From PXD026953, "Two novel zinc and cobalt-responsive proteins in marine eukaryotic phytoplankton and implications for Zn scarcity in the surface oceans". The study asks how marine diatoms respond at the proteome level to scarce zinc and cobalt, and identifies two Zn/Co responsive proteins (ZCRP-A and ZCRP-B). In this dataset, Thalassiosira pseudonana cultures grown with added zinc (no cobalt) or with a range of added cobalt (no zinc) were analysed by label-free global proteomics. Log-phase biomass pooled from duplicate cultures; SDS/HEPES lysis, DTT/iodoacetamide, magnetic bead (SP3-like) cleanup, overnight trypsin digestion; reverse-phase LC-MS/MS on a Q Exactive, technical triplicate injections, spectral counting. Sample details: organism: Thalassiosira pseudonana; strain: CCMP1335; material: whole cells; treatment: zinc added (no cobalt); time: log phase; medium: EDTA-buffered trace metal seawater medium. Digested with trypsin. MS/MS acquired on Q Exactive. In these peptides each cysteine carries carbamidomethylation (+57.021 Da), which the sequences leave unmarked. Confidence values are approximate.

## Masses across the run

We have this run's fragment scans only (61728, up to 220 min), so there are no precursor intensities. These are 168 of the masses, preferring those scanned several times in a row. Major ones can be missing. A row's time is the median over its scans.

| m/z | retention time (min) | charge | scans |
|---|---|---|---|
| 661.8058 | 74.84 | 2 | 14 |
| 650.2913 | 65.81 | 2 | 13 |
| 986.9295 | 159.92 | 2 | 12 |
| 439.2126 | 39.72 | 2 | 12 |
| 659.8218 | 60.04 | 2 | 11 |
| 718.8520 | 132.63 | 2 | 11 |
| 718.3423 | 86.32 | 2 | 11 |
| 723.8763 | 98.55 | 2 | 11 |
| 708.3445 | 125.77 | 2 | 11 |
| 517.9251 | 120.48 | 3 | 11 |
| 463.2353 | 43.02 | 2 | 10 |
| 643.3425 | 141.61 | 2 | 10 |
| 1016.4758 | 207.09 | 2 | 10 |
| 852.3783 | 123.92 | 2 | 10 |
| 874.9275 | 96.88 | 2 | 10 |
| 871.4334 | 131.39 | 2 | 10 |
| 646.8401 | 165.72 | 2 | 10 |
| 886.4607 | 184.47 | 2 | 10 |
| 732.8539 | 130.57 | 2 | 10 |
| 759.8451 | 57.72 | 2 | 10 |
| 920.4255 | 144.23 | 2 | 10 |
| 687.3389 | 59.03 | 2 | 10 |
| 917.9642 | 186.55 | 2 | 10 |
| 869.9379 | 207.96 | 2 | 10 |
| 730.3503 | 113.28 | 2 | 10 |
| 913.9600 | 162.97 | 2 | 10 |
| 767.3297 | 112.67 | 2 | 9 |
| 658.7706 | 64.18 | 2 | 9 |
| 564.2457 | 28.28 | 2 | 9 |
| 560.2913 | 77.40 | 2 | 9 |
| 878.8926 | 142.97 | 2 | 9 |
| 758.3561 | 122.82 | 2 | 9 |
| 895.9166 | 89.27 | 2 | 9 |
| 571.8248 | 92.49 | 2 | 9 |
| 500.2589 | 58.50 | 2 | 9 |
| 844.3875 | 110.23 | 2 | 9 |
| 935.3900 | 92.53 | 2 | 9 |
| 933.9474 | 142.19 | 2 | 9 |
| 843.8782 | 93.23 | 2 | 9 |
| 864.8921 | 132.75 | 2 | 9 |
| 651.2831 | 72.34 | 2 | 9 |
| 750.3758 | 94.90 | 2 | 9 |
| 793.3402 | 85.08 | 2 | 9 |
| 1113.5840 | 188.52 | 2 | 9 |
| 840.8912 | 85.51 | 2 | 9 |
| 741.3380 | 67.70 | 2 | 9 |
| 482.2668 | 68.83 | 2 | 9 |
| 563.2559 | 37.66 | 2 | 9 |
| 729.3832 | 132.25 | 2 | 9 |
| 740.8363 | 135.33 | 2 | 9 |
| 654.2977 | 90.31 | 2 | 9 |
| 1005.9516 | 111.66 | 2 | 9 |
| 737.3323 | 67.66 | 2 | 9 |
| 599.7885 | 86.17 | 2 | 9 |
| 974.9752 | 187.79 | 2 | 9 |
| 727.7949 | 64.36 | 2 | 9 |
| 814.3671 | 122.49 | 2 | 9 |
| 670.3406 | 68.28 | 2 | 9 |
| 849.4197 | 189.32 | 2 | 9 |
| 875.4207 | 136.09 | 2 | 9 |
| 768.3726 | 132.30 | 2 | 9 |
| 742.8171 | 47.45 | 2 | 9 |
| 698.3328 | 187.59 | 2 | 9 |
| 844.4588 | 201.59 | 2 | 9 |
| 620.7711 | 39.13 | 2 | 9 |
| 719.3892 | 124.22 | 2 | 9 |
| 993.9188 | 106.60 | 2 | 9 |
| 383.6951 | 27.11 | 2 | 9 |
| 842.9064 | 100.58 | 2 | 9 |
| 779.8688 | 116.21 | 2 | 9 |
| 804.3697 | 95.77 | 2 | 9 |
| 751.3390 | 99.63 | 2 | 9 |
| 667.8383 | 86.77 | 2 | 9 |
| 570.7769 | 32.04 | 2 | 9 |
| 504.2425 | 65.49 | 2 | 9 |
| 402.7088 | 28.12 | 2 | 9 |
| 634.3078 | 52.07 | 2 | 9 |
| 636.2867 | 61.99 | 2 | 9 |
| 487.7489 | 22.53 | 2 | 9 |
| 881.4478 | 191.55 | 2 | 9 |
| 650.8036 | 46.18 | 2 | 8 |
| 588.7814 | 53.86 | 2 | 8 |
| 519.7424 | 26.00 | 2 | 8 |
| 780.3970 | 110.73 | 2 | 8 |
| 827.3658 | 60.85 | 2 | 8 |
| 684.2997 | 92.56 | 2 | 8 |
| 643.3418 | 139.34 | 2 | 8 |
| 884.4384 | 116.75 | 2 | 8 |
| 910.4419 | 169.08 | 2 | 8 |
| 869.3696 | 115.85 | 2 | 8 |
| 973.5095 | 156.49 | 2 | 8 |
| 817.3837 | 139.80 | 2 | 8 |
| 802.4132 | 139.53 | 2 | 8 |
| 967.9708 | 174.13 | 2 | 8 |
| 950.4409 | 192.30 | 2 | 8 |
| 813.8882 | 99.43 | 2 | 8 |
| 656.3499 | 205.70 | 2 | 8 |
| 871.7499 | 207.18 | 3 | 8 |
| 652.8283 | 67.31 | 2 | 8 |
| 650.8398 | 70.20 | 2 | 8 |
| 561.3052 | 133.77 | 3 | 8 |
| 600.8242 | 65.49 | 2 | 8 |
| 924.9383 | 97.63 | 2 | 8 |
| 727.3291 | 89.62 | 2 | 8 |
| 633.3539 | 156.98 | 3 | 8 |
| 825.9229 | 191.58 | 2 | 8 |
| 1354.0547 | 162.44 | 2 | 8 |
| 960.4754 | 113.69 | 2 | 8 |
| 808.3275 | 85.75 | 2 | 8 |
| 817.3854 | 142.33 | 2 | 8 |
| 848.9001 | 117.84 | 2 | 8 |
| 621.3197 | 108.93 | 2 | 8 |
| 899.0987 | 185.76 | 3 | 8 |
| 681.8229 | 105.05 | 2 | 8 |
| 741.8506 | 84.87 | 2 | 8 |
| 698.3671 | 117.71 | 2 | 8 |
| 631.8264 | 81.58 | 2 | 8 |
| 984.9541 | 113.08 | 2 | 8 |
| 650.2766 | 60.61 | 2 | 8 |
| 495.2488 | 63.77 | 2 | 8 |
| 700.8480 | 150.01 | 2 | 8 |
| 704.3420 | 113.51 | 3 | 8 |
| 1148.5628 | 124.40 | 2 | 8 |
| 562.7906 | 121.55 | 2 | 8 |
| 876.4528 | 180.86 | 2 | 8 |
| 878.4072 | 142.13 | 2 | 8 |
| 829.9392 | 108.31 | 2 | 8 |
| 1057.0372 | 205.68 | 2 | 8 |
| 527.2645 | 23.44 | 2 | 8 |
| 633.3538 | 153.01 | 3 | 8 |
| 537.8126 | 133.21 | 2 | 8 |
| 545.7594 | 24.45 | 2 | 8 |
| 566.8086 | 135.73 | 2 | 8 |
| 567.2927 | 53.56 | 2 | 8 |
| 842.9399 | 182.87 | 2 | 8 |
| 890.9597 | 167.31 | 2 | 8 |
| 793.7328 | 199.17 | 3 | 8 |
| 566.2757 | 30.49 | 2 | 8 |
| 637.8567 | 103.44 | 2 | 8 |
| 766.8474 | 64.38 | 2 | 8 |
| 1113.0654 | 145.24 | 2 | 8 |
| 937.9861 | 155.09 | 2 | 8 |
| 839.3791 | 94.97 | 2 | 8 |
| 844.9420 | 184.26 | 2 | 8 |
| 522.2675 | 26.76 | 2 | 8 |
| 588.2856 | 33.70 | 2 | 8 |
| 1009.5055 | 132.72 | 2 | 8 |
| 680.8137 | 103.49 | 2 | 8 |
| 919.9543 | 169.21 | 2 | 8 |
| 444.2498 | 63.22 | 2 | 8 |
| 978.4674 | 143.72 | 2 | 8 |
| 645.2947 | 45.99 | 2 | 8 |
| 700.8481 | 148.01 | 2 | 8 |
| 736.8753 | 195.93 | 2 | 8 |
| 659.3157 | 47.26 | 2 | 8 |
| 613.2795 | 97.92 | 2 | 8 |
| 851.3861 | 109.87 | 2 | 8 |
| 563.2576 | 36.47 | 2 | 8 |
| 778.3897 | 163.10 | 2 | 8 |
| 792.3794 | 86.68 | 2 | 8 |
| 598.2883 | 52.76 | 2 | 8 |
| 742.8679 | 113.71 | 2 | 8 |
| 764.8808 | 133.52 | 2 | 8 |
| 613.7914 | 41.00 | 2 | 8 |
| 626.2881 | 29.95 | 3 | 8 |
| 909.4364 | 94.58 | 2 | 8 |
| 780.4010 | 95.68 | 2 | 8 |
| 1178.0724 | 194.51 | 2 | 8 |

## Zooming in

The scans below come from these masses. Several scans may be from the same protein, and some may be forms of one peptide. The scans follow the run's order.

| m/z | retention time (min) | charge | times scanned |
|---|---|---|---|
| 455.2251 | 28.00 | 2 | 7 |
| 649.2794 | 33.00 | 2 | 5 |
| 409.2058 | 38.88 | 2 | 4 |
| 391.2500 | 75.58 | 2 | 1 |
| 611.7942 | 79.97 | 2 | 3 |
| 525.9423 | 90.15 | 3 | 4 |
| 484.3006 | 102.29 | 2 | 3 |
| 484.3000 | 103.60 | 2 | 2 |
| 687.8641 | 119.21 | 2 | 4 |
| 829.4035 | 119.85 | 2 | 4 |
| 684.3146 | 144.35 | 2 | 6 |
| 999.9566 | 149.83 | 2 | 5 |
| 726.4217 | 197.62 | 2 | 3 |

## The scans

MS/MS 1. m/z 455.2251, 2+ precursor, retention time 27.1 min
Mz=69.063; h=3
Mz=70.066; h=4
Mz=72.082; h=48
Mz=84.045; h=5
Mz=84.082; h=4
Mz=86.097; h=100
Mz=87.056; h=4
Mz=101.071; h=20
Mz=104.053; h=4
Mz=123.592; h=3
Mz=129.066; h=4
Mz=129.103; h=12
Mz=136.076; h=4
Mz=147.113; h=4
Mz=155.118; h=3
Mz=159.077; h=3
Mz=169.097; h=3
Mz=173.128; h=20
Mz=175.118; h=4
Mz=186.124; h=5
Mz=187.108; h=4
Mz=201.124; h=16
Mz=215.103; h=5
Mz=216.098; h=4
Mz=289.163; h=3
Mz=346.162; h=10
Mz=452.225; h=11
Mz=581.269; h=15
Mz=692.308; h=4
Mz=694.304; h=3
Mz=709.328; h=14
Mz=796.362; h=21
Fragment assignments:
y1 175.118
y2 289.163
y3 452.225
y4 581.269
y5 709.328
y6 796.362
b2 201.124
y5-NH3 692.308
y5-H2O++ 346.162
a2 173.128
internal SQ 216.098
Imm-E-H2O 84.045
Imm-L/I 86.097
Imm-N 87.056
Imm-Q 101.071
Imm-Y 136.076
Sequence: LSQEYNR
P(correct): 99%
From: ATP synthase gamma chain, chloroplastic (THAPSDRAFT_40156, B8C0W4, Thalassiosira pseudonana)

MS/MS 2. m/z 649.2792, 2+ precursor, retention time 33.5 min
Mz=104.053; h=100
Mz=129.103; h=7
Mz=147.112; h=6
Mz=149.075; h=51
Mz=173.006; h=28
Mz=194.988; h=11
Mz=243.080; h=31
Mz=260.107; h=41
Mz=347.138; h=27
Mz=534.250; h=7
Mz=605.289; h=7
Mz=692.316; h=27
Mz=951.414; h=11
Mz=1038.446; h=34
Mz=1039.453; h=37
Fragment assignments:
y1 147.112
y5 534.250
y6 605.289
y7 692.316
y9 951.414
y10 1038.446
b2 260.107
b3 347.138
y1-H2O 129.103
b2-NH3 243.080
Imm-M 104.053
y10 M+1 1039.453
Sequence: MQSMQSASDNAK
P(correct): 99%
From: ATP synthase gamma chain, chloroplastic (THAPSDRAFT_40156, B8C0W4, Thalassiosira pseudonana)

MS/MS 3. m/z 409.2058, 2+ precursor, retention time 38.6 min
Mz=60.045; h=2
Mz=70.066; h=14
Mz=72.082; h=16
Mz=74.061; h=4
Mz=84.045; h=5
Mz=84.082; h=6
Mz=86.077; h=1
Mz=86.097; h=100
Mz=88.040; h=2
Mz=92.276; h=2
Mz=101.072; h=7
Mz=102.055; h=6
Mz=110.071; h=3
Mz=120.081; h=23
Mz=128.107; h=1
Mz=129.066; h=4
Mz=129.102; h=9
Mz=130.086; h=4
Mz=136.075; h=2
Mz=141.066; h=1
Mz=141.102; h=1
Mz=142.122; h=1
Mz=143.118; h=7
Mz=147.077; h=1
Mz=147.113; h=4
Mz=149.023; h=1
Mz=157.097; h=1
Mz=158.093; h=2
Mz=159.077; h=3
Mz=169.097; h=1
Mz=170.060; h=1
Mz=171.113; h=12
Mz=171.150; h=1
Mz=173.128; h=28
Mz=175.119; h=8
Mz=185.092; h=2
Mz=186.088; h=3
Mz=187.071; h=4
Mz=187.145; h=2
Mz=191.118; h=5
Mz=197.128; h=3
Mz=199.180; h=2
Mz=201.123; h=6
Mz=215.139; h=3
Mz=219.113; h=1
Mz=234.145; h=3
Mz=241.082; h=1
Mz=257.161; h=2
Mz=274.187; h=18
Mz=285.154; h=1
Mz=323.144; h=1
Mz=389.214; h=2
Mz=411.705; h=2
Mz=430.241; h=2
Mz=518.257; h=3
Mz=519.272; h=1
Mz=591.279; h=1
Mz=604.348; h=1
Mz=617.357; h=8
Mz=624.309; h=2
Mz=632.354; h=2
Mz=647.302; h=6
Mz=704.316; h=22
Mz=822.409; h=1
Fragment assignments:
y1 175.119
y2 274.187
y3 389.214
y4 518.257
y5 647.302
y6 704.316
b2 171.113
y1-NH3 158.093
y2-NH3 257.161
a2 143.118
internal GE-CO 159.077
internal GE 187.071
Imm-V 72.082
Imm-E-H2O 84.045
Imm-L/I 86.097
Imm-D 88.040
Imm-E 102.055
Sequence: LGEEDVR
P(correct): 99%
From: Metallo-beta-lactamase domain-containing protein (THAPSDRAFT_30659, B8CFH4, Thalassiosira pseudonana)

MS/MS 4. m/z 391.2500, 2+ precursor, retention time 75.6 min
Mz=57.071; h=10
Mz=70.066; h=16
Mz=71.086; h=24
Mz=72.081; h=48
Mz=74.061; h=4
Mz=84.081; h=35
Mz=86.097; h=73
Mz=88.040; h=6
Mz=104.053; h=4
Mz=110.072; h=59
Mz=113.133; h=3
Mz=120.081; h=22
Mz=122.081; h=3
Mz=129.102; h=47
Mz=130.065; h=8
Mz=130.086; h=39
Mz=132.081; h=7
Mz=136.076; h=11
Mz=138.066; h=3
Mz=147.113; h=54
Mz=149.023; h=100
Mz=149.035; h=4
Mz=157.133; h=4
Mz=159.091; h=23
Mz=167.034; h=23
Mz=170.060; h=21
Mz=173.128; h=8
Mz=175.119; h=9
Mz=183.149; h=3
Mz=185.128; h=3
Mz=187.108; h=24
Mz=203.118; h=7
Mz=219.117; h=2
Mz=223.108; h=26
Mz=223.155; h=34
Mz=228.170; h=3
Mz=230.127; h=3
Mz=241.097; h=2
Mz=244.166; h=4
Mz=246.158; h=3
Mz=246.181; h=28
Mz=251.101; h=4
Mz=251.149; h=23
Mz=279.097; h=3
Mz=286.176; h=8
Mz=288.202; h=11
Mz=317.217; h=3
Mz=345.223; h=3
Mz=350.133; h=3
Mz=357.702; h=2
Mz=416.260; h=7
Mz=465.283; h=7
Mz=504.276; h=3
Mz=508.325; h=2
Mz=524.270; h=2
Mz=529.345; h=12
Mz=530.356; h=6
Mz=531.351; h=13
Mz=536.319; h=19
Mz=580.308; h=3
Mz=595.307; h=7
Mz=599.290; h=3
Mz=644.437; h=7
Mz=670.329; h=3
Fragment assignments:
y1 147.113
y2 246.181
y3 317.217
y5 531.351
y6 644.437
b2 251.149
b4 465.283
b5 536.319
y1-H2O 129.102
y1-NH3 130.086
y2-H2O 228.170
a2 223.155
a5 508.325
internal LA-CO 157.133
internal LA 185.128
internal TLA 286.176
Imm-V 72.081
Imm-T 74.061
Imm-K-NH3 84.081
Imm-L/I 86.097
Imm-H 110.072
Sequence: HITLAVK
P(correct): 99%
From: Histone H2A (THAPSDRAFT_19793, B8C3R9, Thalassiosira pseudonana)

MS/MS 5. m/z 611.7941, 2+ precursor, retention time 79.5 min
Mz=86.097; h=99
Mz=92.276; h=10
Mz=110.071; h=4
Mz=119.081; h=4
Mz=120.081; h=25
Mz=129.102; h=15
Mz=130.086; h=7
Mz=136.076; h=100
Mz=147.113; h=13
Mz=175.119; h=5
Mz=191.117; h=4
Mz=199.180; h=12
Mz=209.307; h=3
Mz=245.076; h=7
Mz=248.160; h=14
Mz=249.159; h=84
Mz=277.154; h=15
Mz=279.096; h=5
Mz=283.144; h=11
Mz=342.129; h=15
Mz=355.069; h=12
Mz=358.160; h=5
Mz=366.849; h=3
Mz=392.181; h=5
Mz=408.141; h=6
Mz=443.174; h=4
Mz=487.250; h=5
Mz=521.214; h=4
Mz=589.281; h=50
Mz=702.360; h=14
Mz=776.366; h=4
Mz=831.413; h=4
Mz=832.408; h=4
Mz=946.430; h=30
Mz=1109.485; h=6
Fragment assignments:
y1 147.113
y2 248.160
y5 589.281
y6 702.360
y7 831.413
y8 946.430
y9 1109.485
b2 277.154
b3 392.181
b4 521.214
y1-H2O 129.102
y1-NH3 130.086
a2 249.159
internal DE 245.076
internal YD 279.096
internal PED 342.129
internal DEL 358.160
internal YDE 408.141
internal PEDT 443.174
Imm-L/I 86.097
Imm-Y 136.076
Sequence: LYDELPEDTK
P(correct): 99%
From: Metallo-beta-lactamase domain-containing protein (THAPSDRAFT_30659, B8CFH4, Thalassiosira pseudonana)

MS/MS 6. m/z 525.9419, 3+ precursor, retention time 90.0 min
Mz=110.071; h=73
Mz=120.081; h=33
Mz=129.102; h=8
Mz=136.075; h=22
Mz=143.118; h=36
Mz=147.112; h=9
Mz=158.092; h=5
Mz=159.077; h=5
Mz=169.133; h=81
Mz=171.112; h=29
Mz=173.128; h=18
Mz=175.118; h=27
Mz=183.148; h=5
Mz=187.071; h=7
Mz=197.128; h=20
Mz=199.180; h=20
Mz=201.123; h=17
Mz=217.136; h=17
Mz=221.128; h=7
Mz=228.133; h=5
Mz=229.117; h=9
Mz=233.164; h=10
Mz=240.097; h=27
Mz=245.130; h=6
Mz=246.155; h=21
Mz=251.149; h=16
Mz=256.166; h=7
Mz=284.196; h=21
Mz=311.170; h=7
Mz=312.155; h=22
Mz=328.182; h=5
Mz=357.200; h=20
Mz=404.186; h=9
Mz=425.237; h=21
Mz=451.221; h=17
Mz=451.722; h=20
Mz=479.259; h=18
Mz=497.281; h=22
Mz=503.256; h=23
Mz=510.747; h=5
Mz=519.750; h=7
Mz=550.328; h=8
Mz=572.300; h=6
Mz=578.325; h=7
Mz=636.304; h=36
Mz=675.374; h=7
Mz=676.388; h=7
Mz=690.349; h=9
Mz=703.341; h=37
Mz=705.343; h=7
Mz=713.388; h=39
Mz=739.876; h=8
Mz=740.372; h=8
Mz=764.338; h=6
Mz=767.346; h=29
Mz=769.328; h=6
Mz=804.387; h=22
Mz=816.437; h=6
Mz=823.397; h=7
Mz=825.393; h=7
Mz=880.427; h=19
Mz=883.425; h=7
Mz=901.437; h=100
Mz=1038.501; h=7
Fragment assignments:
y1 175.118
y2 246.155
y4 503.256
y6 703.341
y7 804.387
y8 901.437
y8++ 451.221
y9 1038.501
y9++ 519.750
y12++ 690.349
y13++ 739.876
b2 197.128
b3 312.155
b4 425.237
b6 675.374
y1-NH3 158.092
y8-H2O 883.425
y9-H2O++ 510.747
a2 169.133
internal DL-CO 201.123
internal DL 229.117
internal LH 251.149
internal DLLH 479.259
Imm-H 110.071
y13++ M+1 740.372
Sequence: PVDLLHPTAEQEAR
P(correct): 99%
From: RS27, ribosomal protein 27 40S small ribosomal subunit (RS27, B8CCJ1, Thalassiosira pseudonana)

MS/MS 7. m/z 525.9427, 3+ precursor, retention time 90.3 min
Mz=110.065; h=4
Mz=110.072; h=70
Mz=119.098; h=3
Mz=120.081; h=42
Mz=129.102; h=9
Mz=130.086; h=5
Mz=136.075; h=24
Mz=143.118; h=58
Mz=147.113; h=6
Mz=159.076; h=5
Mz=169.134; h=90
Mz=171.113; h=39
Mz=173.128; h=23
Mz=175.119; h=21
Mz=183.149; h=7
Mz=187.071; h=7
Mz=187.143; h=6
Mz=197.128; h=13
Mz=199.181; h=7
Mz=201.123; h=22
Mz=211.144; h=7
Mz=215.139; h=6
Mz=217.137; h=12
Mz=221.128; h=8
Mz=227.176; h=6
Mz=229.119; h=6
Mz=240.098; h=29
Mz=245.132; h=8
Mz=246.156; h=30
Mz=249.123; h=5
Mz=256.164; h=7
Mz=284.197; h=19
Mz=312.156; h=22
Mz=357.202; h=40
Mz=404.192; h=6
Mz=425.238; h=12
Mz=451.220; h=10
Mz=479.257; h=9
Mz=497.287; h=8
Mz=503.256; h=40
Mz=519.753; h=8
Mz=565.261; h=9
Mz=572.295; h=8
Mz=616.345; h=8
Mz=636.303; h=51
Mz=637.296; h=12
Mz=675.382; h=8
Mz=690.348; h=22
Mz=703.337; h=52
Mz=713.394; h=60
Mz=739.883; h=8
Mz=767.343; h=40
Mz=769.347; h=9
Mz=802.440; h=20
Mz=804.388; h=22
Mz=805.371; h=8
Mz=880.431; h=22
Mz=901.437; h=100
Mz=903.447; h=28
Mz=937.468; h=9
Same precursor as scan 6 and at about the same time. Recurring here: scan 6's y4, y6, y7, y8, y8++, y9++, y12++ and y13++.
Fragment assignments:
y1 175.119
y2 246.156
y4 503.256
y6 703.337
y7 804.388
y8 901.437
y8++ 451.220
y9++ 519.753
y12++ 690.348
y13++ 739.883
b2 197.128
b3 312.156
b4 425.238
b6 675.382
a2 169.134
internal LL-CO 199.181
internal DL-CO 201.123
internal LL 227.176
internal DL 229.119
internal DLLH 479.257
Imm-H 110.072
Sequence: PVDLLHPTAEQEAR
P(correct): 99%
From: RS27, ribosomal protein 27 40S small ribosomal subunit (RS27, B8CCJ1, Thalassiosira pseudonana)

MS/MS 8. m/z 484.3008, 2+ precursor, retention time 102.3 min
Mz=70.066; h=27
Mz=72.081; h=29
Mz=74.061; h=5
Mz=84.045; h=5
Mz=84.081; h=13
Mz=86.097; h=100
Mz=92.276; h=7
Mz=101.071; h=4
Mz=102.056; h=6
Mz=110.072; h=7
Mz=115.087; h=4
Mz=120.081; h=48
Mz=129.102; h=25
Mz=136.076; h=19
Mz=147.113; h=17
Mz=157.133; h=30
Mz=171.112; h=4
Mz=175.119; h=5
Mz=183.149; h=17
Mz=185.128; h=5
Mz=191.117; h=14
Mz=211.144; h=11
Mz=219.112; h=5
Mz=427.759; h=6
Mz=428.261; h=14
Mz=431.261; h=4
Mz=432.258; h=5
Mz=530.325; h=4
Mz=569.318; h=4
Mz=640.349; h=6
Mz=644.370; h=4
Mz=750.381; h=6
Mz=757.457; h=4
Fragment assignments:
y1 147.113
y5 431.261
y6 530.325
y7 644.370
y8 757.457
y9++ 427.759
b2 211.144
y1-H2O 129.102
a2 183.149
internal LG 171.112
Imm-P 70.066
Imm-V 72.081
Imm-K-NH3 84.081
Imm-L/I 86.097
Sequence: IPINVLGGGK
P(correct): 99%
From: Metallo-beta-lactamase domain-containing protein (THAPSDRAFT_30659, B8CFH4, Thalassiosira pseudonana)

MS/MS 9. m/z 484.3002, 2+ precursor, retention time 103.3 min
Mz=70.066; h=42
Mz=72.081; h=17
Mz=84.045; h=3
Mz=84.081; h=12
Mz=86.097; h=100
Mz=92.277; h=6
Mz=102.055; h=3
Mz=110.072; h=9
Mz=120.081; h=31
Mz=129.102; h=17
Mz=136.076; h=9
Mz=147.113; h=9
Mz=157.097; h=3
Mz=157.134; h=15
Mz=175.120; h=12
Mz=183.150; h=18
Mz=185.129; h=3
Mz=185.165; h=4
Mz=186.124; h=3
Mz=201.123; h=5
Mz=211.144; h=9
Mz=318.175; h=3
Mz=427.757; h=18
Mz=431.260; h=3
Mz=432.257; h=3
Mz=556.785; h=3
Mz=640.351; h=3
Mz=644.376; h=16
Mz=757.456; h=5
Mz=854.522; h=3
The same precursor as scan 8. Shared peaks include scan 8's b2, y1, y5, y7, y8 and y9++.
Fragment assignments:
y1 147.113
y4 318.175
y5 431.260
y7 644.376
y8 757.456
y9 854.522
y9++ 427.757
b2 211.144
y1-H2O 129.102
y2-H2O 186.124
a2 183.150
Imm-P 70.066
Imm-V 72.081
Imm-K-NH3 84.081
Imm-L/I 86.097
Sequence: IPINVLGGGK
P(correct): 99%
From: Metallo-beta-lactamase domain-containing protein (THAPSDRAFT_30659, B8CFH4, Thalassiosira pseudonana)

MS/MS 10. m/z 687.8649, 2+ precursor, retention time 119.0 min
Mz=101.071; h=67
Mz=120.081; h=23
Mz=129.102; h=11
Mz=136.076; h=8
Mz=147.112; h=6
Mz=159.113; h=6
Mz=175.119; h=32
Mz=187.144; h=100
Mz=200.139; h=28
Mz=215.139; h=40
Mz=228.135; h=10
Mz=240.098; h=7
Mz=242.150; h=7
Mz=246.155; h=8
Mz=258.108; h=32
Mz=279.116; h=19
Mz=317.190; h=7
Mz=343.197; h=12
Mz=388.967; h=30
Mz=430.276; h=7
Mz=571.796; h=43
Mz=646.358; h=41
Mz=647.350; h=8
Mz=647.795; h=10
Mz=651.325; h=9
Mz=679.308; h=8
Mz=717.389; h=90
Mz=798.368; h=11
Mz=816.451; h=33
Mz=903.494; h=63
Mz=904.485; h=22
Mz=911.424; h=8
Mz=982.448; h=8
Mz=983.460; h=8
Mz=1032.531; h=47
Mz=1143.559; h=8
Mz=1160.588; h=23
Fragment assignments:
y1 175.119
y2 246.155
y3 317.190
y4 430.276
y6 646.358
y7 717.389
y8 816.451
y9 903.494
y10 1032.531
y11 1160.588
b2 215.139
b3 343.197
y11-NH3 1143.559
y11-H2O++ 571.796
a2 187.144
internal QE-H2O 240.098
internal LQ 242.150
internal QE 258.108
Imm-Q 101.071
Sequence: TLQESVASELAAR
P(correct): 99%
From: ATP synthase gamma chain, chloroplastic (THAPSDRAFT_40156, B8C0W4, Thalassiosira pseudonana)

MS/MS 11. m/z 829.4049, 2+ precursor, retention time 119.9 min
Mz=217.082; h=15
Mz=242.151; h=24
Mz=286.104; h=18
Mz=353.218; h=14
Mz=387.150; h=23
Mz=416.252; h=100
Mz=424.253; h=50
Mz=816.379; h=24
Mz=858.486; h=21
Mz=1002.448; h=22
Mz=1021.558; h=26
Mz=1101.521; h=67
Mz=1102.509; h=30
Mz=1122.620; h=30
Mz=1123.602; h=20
Fragment assignments:
y4 416.252
y8 858.486
y9 1021.558
b2 217.082
b3-H2O 286.104
b4-H2O 387.150
Sequence: DTSTMTYIITDPATK
P(correct): 90%
From: Metallo-beta-lactamase domain-containing protein (THAPSDRAFT_30659, B8CFH4, Thalassiosira pseudonana)

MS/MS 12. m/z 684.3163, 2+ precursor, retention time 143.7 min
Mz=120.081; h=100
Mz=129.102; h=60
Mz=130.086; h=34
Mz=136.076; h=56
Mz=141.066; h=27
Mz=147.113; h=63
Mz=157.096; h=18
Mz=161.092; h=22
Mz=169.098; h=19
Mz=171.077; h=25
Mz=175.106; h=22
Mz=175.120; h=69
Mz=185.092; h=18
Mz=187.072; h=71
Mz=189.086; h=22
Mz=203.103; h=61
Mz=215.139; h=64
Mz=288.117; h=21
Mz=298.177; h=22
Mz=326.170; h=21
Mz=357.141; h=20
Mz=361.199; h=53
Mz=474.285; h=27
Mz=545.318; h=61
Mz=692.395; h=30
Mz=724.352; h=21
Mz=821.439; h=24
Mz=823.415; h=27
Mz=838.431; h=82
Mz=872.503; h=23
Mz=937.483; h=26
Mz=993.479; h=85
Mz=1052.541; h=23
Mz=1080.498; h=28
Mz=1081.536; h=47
Fragment assignments:
y1 175.120
y2 361.199
y3 474.285
y4 545.318
y5 692.395
y6 821.439
y8 993.479
y9 1080.498
b2 187.072
b3 288.117
b4-H2O 357.141
internal TS-CO 161.092
internal TS-H2O 171.077
internal TS 189.086
Imm-F 120.081
Sequence: ADTSGDEFALWR
P(correct): 99%
From: Metallo-beta-lactamase domain-containing protein (THAPSDRAFT_30659, B8CFH4, Thalassiosira pseudonana)

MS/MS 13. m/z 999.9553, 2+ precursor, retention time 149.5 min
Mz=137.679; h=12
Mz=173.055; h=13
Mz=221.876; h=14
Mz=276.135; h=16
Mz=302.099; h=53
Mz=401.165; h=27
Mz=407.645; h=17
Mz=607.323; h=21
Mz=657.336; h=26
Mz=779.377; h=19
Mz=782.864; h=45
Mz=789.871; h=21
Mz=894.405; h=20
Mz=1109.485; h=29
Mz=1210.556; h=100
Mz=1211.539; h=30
Fragment assignments:
y5 607.323
y7 779.377
y8 894.405
y10 1109.485
y11 1210.556
b2 173.055
b3 302.099
b4 401.165
internal FQ 276.135
Sequence: GDEVFQLTSQDGDFGVER
P(correct): 90%
From: ATP synthase gamma chain, chloroplastic (THAPSDRAFT_40156, B8C0W4, Thalassiosira pseudonana)

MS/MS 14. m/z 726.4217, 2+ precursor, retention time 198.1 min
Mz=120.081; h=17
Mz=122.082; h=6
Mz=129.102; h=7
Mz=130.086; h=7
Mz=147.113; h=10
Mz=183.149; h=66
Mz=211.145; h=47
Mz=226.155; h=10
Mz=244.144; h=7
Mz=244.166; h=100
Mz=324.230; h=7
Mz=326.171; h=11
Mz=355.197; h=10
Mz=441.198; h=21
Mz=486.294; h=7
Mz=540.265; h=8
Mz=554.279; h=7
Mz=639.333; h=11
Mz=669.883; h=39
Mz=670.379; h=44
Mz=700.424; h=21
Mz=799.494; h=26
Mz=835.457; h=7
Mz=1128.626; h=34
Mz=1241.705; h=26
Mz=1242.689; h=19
Fragment assignments:
y1 147.113
y2 244.166
y4 486.294
y6 700.424
y7 799.494
y10 1128.626
y11 1241.705
y12++ 669.883
b2 211.145
b3 324.230
b5 554.279
y1-H2O 129.102
y1-NH3 130.086
y2-H2O 226.155
y3-H2O 355.197
b8-H2O 835.457
a2 183.149
internal PLD 326.171
internal PLDD 441.198
internal PLDDV 540.265
internal PLDDVV 639.333
y12++ M+1 670.379
Sequence: IPLDDVVTILEPK
P(correct): 70%
Alternative assignments: IPLDDVVTIIEPK (30%)
The I/L forms fit the peaks equally well.
From: 40S ribosomal protein S3 (THAPSDRAFT_28049, B8C0D4, Thalassiosira pseudonana)

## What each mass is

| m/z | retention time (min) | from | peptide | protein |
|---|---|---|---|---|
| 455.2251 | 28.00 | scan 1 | LSQEYNR | ATP synthase gamma chain, chloroplastic (B8C0W4) |
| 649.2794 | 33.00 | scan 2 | MQSMQSASDNAK | ATP synthase gamma chain, chloroplastic (B8C0W4) |
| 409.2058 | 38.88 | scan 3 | LGEEDVR | Metallo-beta-lactamase domain-containing protein (B8CFH4) |
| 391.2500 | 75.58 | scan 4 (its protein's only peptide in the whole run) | HITLAVK | Histone H2A (B8C3R9) (rests on one peptide) |
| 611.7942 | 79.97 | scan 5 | LYDELPEDTK | Metallo-beta-lactamase domain-containing protein (B8CFH4) |
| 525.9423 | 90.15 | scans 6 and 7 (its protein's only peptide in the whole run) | PVDLLHPTAEQEAR | RS27 (rests on one peptide) |
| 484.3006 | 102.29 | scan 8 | IPINVLGGGK | Metallo-beta-lactamase domain-containing protein (B8CFH4) |
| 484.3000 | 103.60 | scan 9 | IPINVLGGGK | Metallo-beta-lactamase domain-containing protein (B8CFH4) |
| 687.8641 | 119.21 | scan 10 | TLQESVASELAAR | ATP synthase gamma chain, chloroplastic (B8C0W4) |
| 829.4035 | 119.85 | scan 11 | DTSTMTYIITDPATK | Metallo-beta-lactamase domain-containing protein (B8CFH4) |
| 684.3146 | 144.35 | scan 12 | ADTSGDEFALWR | Metallo-beta-lactamase domain-containing protein (B8CFH4) |
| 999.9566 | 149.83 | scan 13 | GDEVFQLTSQDGDFGVER | ATP synthase gamma chain, chloroplastic (B8C0W4) |
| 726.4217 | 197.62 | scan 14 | IPLDDVVTILEPK (I or L uncertain) | 40S ribosomal protein S3 (B8C0D4) |

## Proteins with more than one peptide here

- Scans 1, 2, 10 and 13: 4 peptides of ATP synthase gamma chain, chloroplastic (THAPSDRAFT_40156, B8C0W4, Thalassiosira pseudonana). These scans cover residues 253-270, 310-334 and 340-346 of its 367 residues.
- Scans 3, 5, 8, 9, 11 and 12: 5 peptides of Metallo-beta-lactamase domain-containing protein (THAPSDRAFT_30659, B8CFH4, Thalassiosira pseudonana). These scans cover residues 12-26, 134-140, 193-202, 234-245 and 284-293 of its 293 residues.